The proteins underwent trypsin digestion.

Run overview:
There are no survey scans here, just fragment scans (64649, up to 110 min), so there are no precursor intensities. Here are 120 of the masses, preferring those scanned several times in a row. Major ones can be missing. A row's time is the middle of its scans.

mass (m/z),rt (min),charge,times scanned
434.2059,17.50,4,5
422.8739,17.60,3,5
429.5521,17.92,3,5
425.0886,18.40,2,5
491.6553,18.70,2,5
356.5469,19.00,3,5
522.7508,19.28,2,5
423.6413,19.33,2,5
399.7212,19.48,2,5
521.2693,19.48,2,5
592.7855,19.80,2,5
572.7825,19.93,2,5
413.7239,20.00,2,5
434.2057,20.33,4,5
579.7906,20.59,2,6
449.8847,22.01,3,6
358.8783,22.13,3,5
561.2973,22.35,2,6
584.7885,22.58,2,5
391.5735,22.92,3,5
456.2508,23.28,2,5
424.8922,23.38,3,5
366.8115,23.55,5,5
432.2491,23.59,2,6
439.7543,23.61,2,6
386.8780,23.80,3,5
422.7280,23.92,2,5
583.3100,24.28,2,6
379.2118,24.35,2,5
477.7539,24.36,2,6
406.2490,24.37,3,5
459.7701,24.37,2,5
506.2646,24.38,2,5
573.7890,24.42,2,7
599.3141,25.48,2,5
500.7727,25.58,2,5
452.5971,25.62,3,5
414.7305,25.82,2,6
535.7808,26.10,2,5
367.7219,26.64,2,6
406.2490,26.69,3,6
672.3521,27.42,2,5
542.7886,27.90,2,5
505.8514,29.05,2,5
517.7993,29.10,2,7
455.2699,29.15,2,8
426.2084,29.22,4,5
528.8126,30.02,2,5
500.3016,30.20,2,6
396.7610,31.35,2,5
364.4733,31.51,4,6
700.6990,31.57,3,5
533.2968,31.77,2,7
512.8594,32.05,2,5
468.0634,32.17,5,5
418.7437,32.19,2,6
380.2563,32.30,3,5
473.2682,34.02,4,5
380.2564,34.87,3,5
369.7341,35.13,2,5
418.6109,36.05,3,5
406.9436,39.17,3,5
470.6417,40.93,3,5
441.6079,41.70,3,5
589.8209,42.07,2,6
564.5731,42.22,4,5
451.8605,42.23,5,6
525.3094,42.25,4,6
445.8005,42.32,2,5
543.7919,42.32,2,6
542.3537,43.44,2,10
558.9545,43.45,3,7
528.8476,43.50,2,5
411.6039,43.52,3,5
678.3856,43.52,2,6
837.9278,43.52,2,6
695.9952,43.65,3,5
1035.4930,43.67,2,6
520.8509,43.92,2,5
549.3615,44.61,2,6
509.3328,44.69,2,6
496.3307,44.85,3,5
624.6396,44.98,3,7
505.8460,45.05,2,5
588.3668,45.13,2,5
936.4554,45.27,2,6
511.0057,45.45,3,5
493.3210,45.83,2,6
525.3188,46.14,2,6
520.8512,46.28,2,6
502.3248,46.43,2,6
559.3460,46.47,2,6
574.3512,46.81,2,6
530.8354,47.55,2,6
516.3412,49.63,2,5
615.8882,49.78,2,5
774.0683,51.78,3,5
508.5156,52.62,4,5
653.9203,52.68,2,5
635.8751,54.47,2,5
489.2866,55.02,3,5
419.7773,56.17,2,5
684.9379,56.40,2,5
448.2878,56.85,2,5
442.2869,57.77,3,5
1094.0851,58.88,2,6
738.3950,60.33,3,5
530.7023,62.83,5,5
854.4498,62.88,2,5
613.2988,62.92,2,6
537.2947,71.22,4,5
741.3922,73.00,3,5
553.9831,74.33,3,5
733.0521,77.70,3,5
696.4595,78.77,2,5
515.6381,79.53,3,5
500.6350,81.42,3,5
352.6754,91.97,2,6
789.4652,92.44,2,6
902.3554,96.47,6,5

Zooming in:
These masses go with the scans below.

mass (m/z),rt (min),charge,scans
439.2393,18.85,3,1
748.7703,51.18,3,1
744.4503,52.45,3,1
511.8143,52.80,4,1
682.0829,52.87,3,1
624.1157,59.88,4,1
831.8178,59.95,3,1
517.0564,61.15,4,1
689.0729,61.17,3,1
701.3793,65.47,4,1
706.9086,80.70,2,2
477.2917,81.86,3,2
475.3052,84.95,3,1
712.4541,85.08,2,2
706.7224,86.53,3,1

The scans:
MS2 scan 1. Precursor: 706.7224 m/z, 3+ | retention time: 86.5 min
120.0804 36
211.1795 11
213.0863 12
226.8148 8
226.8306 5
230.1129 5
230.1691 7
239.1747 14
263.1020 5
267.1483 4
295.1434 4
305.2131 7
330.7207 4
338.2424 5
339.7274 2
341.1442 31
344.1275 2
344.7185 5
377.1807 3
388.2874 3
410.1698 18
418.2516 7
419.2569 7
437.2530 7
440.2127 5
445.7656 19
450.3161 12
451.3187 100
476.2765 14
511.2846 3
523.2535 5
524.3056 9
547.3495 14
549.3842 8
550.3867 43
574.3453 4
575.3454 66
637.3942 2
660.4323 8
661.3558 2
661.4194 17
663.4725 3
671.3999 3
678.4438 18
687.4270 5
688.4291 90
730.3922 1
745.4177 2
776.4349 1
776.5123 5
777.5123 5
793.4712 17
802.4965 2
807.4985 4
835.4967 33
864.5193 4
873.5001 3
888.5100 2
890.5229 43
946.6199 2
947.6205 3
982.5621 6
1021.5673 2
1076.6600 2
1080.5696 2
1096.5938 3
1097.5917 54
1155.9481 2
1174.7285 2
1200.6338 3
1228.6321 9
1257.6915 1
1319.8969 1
Marked peaks: y1 (451.3187) | y2 (550.3867) | y3 (678.4438) | y3^2+ (339.7274) | y4 (793.4712) | y5 (890.5229) | y5^2+ (445.7656) | y6 (1021.5673) | y6^2+ (511.2846) | b1 (419.2569) | b2 (476.2765) | b3 (575.3454) | b4 (688.4291) | b5 (835.4967) | b6 (982.5621) | b7 (1097.5917) | b8 (1228.6321) | y3-H2O (660.4323) | y3-NH3 (661.4194) | y5-NH3 (873.5001) | y5-NH3^2+ (437.2530) | b4-NH3 (671.3999) | b7-NH3 (1080.5696) | a3 (547.3495) | a5 (807.4985) | a8 (1200.6338) | internal PD (213.0863) | internal FD (263.1020) | internal FF-CO (267.1483) | internal FF (295.1434) | internal PDQ (341.1442) | internal DMP (344.1275) | internal FFD (410.1698) | internal PDQV (440.2127) | internal LFFD (523.2535) | immonium F (120.0804) | intact tag (305.2131)
Candidate: (tmtpro)-NGVLFFDMPDQVK(tmtpro)
Estimated confidence: 0.99

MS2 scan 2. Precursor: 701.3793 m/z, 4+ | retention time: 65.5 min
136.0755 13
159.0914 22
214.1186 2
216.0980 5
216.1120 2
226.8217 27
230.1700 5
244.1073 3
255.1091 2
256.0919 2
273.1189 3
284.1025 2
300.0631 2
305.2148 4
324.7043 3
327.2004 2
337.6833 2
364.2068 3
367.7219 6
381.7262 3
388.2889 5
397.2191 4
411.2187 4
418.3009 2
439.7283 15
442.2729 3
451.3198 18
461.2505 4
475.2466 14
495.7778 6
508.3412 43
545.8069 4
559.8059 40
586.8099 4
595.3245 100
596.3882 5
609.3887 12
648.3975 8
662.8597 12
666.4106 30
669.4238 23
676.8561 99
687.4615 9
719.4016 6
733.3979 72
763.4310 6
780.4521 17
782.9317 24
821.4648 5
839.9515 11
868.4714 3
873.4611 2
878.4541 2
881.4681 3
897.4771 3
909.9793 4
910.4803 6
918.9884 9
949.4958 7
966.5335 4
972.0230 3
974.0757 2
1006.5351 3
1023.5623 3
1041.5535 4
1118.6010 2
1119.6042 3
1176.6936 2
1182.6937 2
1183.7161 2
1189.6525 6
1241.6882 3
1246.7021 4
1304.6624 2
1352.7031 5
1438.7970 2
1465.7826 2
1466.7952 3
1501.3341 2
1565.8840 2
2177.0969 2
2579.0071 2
Marked peaks: y1 (451.3198) | y2 (508.3412) | y3 (609.3887) | y4 (666.4106) | y5 (780.4521) | y6 (966.5335) | y7 (1023.5623) | y17^2+ (1006.5351) | b7^2+ (495.7778) | b8 (1118.6010) | b8^2+ (559.8059) | b9 (1189.6525) | b9^2+ (595.3245) | b10 (1352.7031) | b10^2+ (676.8561) | b11 (1465.7826) | b11^2+ (733.3979) | b12^2+ (782.9317) | b13^2+ (839.9515) | b15^2+ (918.9884) | y4-H2O (648.3975) | y4-H2O^2+ (324.7043) | y5-NH3 (763.4310) | y5-H2O^2+ (381.7262) | b9-NH3^2+ (586.8099) | b14-H2O^2+ (881.4681) | b15-H2O^2+ (909.9793) | b15-NH3^2+ (910.4803) | b18-NH3 (2177.0969) | internal VN (214.1186) | internal NT (216.0980) | internal GW-CO (216.1120) | internal GW (244.1073) | internal NTG-H2O (255.1091) | internal NTG (273.1189) | internal LVN (327.2004) | immonium Y (136.0755) | immonium W (159.0914) | intact tag (305.2148) | b11 M+1 (1466.7952)
Candidate: (tmtpro)-RMQAAGAQAYLVNTGWNGTGK(tmtpro)
Estimated confidence: 0.99

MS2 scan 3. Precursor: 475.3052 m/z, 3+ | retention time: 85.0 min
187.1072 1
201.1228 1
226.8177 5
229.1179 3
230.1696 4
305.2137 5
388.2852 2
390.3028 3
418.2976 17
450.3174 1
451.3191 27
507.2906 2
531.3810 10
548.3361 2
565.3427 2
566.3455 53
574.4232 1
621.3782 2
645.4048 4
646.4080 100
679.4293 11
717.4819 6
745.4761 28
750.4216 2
Marked peaks: y1 (451.3191) | y2 (566.3455) | y3 (679.4293) | b1 (418.2976) | b2 (531.3810) | b3 (646.4080) | b4 (745.4761) | y2-H2O (548.3361) | a1 (390.3028) | a4 (717.4819) | internal LD-CO (201.1228) | internal LD (229.1179) | intact tag (305.2137)
Candidate: (tmtpro)-LLDVLDK(tmtpro)
Estimated confidence: 0.99

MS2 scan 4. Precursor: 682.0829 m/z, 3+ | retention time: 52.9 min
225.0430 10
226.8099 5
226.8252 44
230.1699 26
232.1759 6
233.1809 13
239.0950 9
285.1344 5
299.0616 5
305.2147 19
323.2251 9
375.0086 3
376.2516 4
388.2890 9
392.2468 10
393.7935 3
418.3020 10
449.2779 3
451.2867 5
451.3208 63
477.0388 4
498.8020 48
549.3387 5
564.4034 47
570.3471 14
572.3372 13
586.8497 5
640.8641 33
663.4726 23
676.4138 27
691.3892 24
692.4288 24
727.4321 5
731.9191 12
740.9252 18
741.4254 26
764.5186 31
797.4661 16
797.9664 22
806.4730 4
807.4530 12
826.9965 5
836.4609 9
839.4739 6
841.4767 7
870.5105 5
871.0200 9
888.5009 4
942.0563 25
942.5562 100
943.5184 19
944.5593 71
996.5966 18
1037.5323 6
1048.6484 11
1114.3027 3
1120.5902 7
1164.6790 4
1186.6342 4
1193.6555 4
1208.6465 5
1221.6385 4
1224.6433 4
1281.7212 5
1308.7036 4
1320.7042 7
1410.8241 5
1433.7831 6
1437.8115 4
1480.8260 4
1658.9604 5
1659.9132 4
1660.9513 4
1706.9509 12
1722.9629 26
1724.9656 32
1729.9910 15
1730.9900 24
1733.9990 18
Marked peaks: y1 (451.3208) | y2 (564.4034) | y3 (663.4726) | y4 (764.5186) | y6 (1048.6484) | y9^2+ (826.9965) | b1 (392.2468) | b4 (996.5966) | b4^2+ (498.8020) | b5^2+ (572.3372) | b6^2+ (640.8641) | b7^2+ (691.3892) | b8 (1480.8260) | b8^2+ (740.9252) | b9^2+ (797.4661) | b8-H2O^2+ (731.9191) | parent-NH3^3+ (676.4138) | intact tag (305.2147) | b8^2+ M+1 (741.4254) | b9^2+ M+1 (797.9664)
Candidate: (tmtpro)-SGK(tmtpro)DFHTVIK(tmtpro)
Estimated confidence: 0.99

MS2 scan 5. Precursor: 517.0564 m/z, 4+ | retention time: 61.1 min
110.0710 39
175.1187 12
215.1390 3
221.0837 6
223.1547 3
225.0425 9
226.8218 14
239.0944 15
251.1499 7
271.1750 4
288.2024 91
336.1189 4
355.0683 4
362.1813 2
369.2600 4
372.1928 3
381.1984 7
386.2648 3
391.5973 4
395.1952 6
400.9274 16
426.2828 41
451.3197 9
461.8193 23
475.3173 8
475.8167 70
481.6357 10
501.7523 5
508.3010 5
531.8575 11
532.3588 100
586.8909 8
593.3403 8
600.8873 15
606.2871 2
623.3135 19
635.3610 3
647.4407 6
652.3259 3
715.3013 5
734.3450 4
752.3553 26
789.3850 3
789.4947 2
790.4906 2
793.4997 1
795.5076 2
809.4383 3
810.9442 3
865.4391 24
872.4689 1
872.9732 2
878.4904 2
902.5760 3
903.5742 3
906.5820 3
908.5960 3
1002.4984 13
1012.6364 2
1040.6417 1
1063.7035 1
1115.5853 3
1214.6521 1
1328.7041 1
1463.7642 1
Marked peaks: y1 (175.1187) | y2 (288.2024) | y5 (623.3135) | y6 (752.3553) | y7 (865.4391) | y8 (1002.4984) | y8^2+ (501.7523) | y9 (1115.5853) | y10 (1214.6521) | y11 (1328.7041) | b1^2+ (369.2600) | b2^2+ (426.2828) | b3^2+ (475.8167) | b4 (1063.7035) | b4^2+ (532.3588) | b5^2+ (600.8873) | b5^3+ (400.9274) | b7^3+ (481.6357) | b10^3+ (593.3403) | y2-NH3 (271.1750) | y5-NH3 (606.2871) | y6-H2O (734.3450) | internal LH-CO (223.1547) | internal LH (251.1499) | internal YGD (336.1189) | immonium H (110.0710)
Candidate: (tmtpro)-K(tmtpro)NVLHLEYGDIR
Estimated confidence: 0.99

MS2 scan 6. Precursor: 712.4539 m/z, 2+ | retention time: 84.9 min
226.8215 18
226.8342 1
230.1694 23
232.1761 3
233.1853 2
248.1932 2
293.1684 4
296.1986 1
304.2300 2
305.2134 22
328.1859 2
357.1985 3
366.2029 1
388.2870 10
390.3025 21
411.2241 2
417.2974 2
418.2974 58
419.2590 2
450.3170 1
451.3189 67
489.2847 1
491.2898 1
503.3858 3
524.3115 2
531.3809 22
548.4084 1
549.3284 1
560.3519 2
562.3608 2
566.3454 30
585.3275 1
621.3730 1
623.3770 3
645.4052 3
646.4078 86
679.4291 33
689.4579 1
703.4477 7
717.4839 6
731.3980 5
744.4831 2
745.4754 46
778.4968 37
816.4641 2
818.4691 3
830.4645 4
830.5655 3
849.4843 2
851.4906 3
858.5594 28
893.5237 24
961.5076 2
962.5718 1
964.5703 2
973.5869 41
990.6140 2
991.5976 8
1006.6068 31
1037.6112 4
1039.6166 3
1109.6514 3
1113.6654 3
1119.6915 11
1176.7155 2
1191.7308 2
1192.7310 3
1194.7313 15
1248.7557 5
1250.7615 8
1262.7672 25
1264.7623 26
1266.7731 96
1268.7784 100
Same neutral mass as scan 3, in a different charge state and at about the same time. The peaks in common include scan 3's b1, b2, b3, b4, y1, y2 and y3.
Marked peaks: y1 (451.3189) | y2 (566.3454) | y3 (679.4291) | y4 (778.4968) | y5 (893.5237) | y6 (1006.6068) | b1 (418.2974) | b2 (531.3809) | b3 (646.4078) | b4 (745.4754) | b5 (858.5594) | b6 (973.5869) | a1 (390.3025) | a2 (503.3858) | a4 (717.4839) | a5 (830.5655) | parent-H2O^2+ (703.4477) | internal LDV (328.1859) | intact tag (305.2134)
Candidate: (tmtpro)-LLDVLDK(tmtpro)
Estimated confidence: 0.99

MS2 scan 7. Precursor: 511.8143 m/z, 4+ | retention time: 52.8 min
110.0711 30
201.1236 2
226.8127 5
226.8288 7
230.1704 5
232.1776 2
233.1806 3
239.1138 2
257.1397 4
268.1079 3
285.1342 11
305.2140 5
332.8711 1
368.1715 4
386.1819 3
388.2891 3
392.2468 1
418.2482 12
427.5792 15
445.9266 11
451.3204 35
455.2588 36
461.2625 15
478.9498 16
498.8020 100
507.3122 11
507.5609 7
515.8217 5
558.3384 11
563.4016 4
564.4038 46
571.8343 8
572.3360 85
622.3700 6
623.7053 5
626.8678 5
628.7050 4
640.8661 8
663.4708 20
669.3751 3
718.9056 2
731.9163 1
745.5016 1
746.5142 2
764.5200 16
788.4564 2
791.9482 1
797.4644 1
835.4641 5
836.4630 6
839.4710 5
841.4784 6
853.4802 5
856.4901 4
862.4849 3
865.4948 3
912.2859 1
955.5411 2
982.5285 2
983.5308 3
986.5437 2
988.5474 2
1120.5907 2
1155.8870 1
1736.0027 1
Same neutral mass as scan 4, at another charge and at about the same time. The peaks in common include scan 4's b4^2+, b5^2+, b6^2+, b9^2+, y1, y2, y3 and y4.
Marked peaks: y1 (451.3204) | y2 (564.4038) | y3 (663.4708) | y4 (764.5200) | b1 (392.2468) | b4^2+ (498.8020) | b5^2+ (572.3360) | b6^2+ (640.8661) | b6^3+ (427.5792) | b7^3+ (461.2625) | b9^2+ (797.4644) | y4-H2O (746.5142) | y6-H2O^2+ (515.8217) | b8-H2O^2+ (731.9163) | b9-H2O^2+ (788.4564) | parent-H2O^4+ (507.3122) | parent-NH3^4+ (507.5609) | internal TV (201.1236) | internal HT (239.1138) | internal FH-CO (257.1397) | internal FH (285.1342) | internal FHT-H2O (368.1715) | internal FHT (386.1819) | immonium H (110.0711) | intact tag (305.2140)
Candidate: (tmtpro)-SGK(tmtpro)DFHTVIK(tmtpro)
Estimated confidence: 0.99

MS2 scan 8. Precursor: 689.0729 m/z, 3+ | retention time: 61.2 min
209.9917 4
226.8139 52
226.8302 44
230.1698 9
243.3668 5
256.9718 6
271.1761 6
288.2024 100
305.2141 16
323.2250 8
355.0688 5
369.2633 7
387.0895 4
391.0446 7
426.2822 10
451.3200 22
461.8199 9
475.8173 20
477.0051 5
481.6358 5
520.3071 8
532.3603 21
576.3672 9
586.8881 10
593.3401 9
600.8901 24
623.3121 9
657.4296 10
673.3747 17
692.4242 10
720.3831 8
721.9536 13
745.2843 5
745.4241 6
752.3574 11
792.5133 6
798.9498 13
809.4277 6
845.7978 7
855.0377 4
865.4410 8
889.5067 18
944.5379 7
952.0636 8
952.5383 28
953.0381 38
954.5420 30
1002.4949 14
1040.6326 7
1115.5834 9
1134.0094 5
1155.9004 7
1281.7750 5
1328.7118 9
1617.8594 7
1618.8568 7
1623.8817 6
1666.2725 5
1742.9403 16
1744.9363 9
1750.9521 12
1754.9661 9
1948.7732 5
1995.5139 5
The same neutral mass as scan 5, in a different charge state and at about the same time. Shared peaks include scan 5's b4^2+, b5^2+, y2, y5, y6, y7, y8 and y9.
Marked peaks: y2 (288.2024) | y5 (623.3121) | y6 (752.3574) | y7 (865.4410) | y8 (1002.4949) | y9 (1115.5834) | b1^2+ (369.2633) | b2^2+ (426.2822) | b3^2+ (475.8173) | b4^2+ (532.3603) | b5^2+ (600.8901) | b6^2+ (657.4296) | b7^2+ (721.9536) | b10^2+ (889.5067) | y2-NH3 (271.1761) | intact tag (305.2141)
Candidate: (tmtpro)-K(tmtpro)NVLHLEYGDIR
Estimated confidence: 0.99

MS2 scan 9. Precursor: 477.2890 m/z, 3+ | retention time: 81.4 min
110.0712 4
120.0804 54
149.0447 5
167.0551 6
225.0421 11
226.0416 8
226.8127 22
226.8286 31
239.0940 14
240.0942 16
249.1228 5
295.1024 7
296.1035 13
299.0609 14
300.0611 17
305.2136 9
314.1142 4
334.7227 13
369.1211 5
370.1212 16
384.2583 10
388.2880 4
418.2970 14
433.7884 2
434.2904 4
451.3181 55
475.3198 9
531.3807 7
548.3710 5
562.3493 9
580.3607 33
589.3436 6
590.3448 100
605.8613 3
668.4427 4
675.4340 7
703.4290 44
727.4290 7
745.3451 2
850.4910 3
Marked peaks: y1 (451.3181) | y2 (580.3607) | y3 (727.4290) | b1 (418.2970) | b2 (475.3198) | b3 (590.3448) | b4 (703.4290) | b5 (850.4910) | y1-NH3 (434.2904) | a3 (562.3493) | a4 (675.4340) | immonium F (120.0804) | intact tag (305.2136)
Candidate: (tmtpro)-LGDLFEK(tmtpro)
Estimated confidence: 0.99

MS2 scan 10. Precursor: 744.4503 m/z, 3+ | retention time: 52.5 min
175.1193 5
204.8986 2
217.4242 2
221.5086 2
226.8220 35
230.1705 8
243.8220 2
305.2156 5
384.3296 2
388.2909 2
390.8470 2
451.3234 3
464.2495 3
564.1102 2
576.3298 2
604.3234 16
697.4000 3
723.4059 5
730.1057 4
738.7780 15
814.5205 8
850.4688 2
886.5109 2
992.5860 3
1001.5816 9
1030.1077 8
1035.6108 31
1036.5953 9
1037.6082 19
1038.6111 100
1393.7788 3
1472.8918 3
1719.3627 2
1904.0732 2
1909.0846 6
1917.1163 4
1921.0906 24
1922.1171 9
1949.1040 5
Marked peaks: y1 (175.1193) | y5 (604.3234) | y7^2+ (576.3298) | y9 (1393.7788) | y9^2+ (697.4000) | b6^2+ (814.5205) | parent-NH3^3+ (738.7780) | intact tag (305.2156)
Candidate: (tmtpro)-TK(tmtpro)LEK(tmtpro)DVMAQR
Estimated confidence: 0.90

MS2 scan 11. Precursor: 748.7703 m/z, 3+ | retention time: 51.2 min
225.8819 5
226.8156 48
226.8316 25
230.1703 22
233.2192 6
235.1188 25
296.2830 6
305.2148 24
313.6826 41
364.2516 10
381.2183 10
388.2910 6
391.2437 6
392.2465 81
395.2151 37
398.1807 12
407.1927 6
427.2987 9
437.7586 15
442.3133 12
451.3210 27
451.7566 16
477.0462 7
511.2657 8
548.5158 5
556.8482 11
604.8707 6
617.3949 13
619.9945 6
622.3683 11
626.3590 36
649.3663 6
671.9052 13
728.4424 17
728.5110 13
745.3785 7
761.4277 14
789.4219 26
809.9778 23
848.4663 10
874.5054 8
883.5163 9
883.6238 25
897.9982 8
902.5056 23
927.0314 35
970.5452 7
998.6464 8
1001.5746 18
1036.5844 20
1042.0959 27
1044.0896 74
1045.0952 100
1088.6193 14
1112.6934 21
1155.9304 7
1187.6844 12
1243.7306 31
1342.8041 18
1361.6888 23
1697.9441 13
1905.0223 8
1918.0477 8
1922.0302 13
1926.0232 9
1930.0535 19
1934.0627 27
Marked peaks: y1 (451.3210) | y2 (883.6238) | y2^2+ (442.3133) | y3 (998.6464) | y4 (1112.6934) | y4^2+ (556.8482) | y5 (1243.7306) | y5^2+ (622.3683) | y6 (1342.8041) | y6^2+ (671.9052) | y7^2+ (728.4424) | y8^2+ (809.9778) | y10^2+ (927.0314) | b1 (392.2465) | b3 (626.3590) | b3^2+ (313.6826) | b4 (789.4219) | b4^2+ (395.2151) | b5 (902.5056) | b5^2+ (451.7566) | b6 (1001.5746) | b9 (1361.6888) | a1 (364.2516) | a4 (761.4277) | a5 (874.5054) | internal PH (235.1188) | internal PHY (398.1807) | internal PHYI (511.2657) | intact tag (305.2148)
Candidate: (tmtpro)-SPHYIVMNDK(tmtpro)K(tmtpro)
Estimated confidence: 0.99

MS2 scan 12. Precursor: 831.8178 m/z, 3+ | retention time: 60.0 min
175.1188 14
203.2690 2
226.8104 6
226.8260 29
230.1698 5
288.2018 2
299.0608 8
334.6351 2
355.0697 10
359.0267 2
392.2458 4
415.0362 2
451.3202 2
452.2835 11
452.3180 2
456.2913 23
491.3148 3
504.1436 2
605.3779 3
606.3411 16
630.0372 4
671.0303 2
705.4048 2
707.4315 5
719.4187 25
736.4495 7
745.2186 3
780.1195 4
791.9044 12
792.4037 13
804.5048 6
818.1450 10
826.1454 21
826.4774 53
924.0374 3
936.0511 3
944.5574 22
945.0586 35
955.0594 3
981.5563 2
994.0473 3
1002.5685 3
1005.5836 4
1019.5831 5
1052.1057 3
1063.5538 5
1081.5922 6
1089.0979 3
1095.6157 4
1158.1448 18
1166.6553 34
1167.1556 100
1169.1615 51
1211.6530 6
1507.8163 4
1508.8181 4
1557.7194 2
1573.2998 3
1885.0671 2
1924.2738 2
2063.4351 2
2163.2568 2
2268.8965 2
Marked peaks: y1 (175.1188) | y2 (288.2018) | y4 (456.2913) | y15^2+ (944.5574) | y15^3+ (630.0372) | b1 (392.2458) | b2 (491.3148) | b3 (606.3411) | b4 (705.4048) | b6 (981.5563) | b7^2+ (707.4315) | b13^2+ (955.0594) | b14^2+ (1019.5831) | y11-NH3 (1063.5538) | y15-NH3^2+ (936.0511) | parent-NH3^3+ (826.1454) | parent-NH3^3+ M+1 (826.4774) | y15^2+ M+1 (945.0586)
Candidate: (tmtpro)-SVDVYLK(tmtpro)GPGAGREPAIR
Estimated confidence: 0.99

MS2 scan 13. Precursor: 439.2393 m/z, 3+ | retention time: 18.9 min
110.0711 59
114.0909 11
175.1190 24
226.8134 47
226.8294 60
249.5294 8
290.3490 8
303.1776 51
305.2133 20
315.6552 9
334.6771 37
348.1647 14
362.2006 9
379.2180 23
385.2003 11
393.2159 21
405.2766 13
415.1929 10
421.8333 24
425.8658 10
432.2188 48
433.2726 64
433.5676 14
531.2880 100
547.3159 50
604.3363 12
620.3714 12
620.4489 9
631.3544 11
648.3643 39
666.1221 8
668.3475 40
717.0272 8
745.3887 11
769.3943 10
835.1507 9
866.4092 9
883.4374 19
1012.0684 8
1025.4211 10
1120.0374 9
Marked peaks: y1 (175.1190) | y2 (303.1776) | y3 (432.2188) | y4 (531.2880) | y5 (668.3475) | y5^2+ (334.6771) | y6 (769.3943) | y6^2+ (385.2003) | y7 (883.4374) | b1 (433.2726) | b2 (547.3159) | b3 (648.3643) | b4^2+ (393.2159) | y3-NH3 (415.1929) | y7-NH3 (866.4092) | a1 (405.2766) | a3 (620.3714) | parent-NH3^3+ (433.5676) | immonium H (110.0711) | intact tag (305.2133)
Candidate: (tmtpro)-QNTHVEQR
Estimated confidence: 0.99

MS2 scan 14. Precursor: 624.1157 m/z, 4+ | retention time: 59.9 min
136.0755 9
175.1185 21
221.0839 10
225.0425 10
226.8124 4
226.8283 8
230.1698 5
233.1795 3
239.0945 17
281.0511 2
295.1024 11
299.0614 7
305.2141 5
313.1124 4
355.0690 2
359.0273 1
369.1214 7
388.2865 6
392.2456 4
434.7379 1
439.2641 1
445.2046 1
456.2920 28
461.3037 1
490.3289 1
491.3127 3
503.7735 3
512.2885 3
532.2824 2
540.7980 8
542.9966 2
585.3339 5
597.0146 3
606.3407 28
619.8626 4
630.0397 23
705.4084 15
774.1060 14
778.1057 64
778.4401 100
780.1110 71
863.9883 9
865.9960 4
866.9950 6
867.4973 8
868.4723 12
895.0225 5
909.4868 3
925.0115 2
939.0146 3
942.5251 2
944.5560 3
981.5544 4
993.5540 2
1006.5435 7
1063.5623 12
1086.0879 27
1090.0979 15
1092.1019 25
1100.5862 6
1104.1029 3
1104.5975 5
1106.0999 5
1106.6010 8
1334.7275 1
Same neutral mass as scan 12, at another charge and at about the same time. The peaks in common include that scan's b2, b3, b4, b6, y1, y4, y15^2+ and y15^3+.
Marked peaks: y1 (175.1185) | y4 (456.2920) | y5 (585.3339) | y10^2+ (512.2885) | y11^2+ (540.7980) | y14^2+ (895.0225) | y14^3+ (597.0146) | y15^2+ (944.5560) | y15^3+ (630.0397) | b1 (392.2456) | b2 (491.3127) | b3 (606.3407) | b4 (705.4084) | b5 (868.4723) | b6 (981.5544) | y4-NH3 (439.2641) | y9-NH3 (909.4868) | y10-NH3 (1006.5435) | y10-NH3^2+ (503.7735) | y11-NH3 (1063.5623) | y11-NH3^2+ (532.2824) | y16-NH3^2+ (993.5540) | parent-NH3^4+ (619.8626) | immonium Y (136.0755) | intact tag (305.2141)
Candidate: (tmtpro)-SVDVYLK(tmtpro)GPGAGREPAIR
Estimated confidence: 0.99

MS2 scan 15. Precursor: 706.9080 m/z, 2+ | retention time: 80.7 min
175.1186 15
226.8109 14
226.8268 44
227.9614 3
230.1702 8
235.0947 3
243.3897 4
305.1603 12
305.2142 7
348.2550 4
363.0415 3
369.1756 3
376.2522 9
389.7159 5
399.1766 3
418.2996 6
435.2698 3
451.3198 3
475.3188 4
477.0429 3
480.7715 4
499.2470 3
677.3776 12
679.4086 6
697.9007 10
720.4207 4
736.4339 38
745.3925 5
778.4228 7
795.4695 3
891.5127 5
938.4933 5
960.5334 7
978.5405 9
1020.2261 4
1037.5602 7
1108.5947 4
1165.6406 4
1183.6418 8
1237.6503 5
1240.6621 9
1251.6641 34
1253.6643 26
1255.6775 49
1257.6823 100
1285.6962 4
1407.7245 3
Marked peaks: y1 (175.1186) | y3 (435.2698) | y6 (736.4339) | y8 (938.4933) | y9 (1037.5602) | b1 (376.2522) | b2 (475.3188) | b4 (677.3776) | b5 (778.4228) | b6 (891.5127) | b7 (978.5405) | y2-NH3 (305.1603) | b7-H2O (960.5334) | a1 (348.2550) | parent-H2O^2+ (697.9007) | intact tag (305.2142)
Candidate: (tmtpro)-AVSDTLSLFR
Estimated confidence: 0.99

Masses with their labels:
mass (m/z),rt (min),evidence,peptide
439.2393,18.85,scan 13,(tmtpro)-QNTHVEQR
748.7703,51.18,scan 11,(tmtpro)-SPHYIVMNDK(tmtpro)K(tmtpro)
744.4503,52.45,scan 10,(tmtpro)-TK(tmtpro)LEK(tmtpro)DVMAQR
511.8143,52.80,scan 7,(tmtpro)-SGK(tmtpro)DFHTVIK(tmtpro)
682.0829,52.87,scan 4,(tmtpro)-SGK(tmtpro)DFHTVIK(tmtpro)
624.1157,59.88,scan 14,(tmtpro)-SVDVYLK(tmtpro)GPGAGREPAIR
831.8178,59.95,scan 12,(tmtpro)-SVDVYLK(tmtpro)GPGAGREPAIR
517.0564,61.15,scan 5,(tmtpro)-K(tmtpro)NVLHLEYGDIR
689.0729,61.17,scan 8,(tmtpro)-K(tmtpro)NVLHLEYGDIR
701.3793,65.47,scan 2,(tmtpro)-RMQAAGAQAYLVNTGWNGTGK(tmtpro)
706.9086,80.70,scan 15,(tmtpro)-AVSDTLSLFR
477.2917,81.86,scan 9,(tmtpro)-LGDLFEK(tmtpro)
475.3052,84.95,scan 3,(tmtpro)-LLDVLDK(tmtpro)
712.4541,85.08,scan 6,(tmtpro)-LLDVLDK(tmtpro)
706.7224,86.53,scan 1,(tmtpro)-NGVLFFDMPDQVK(tmtpro)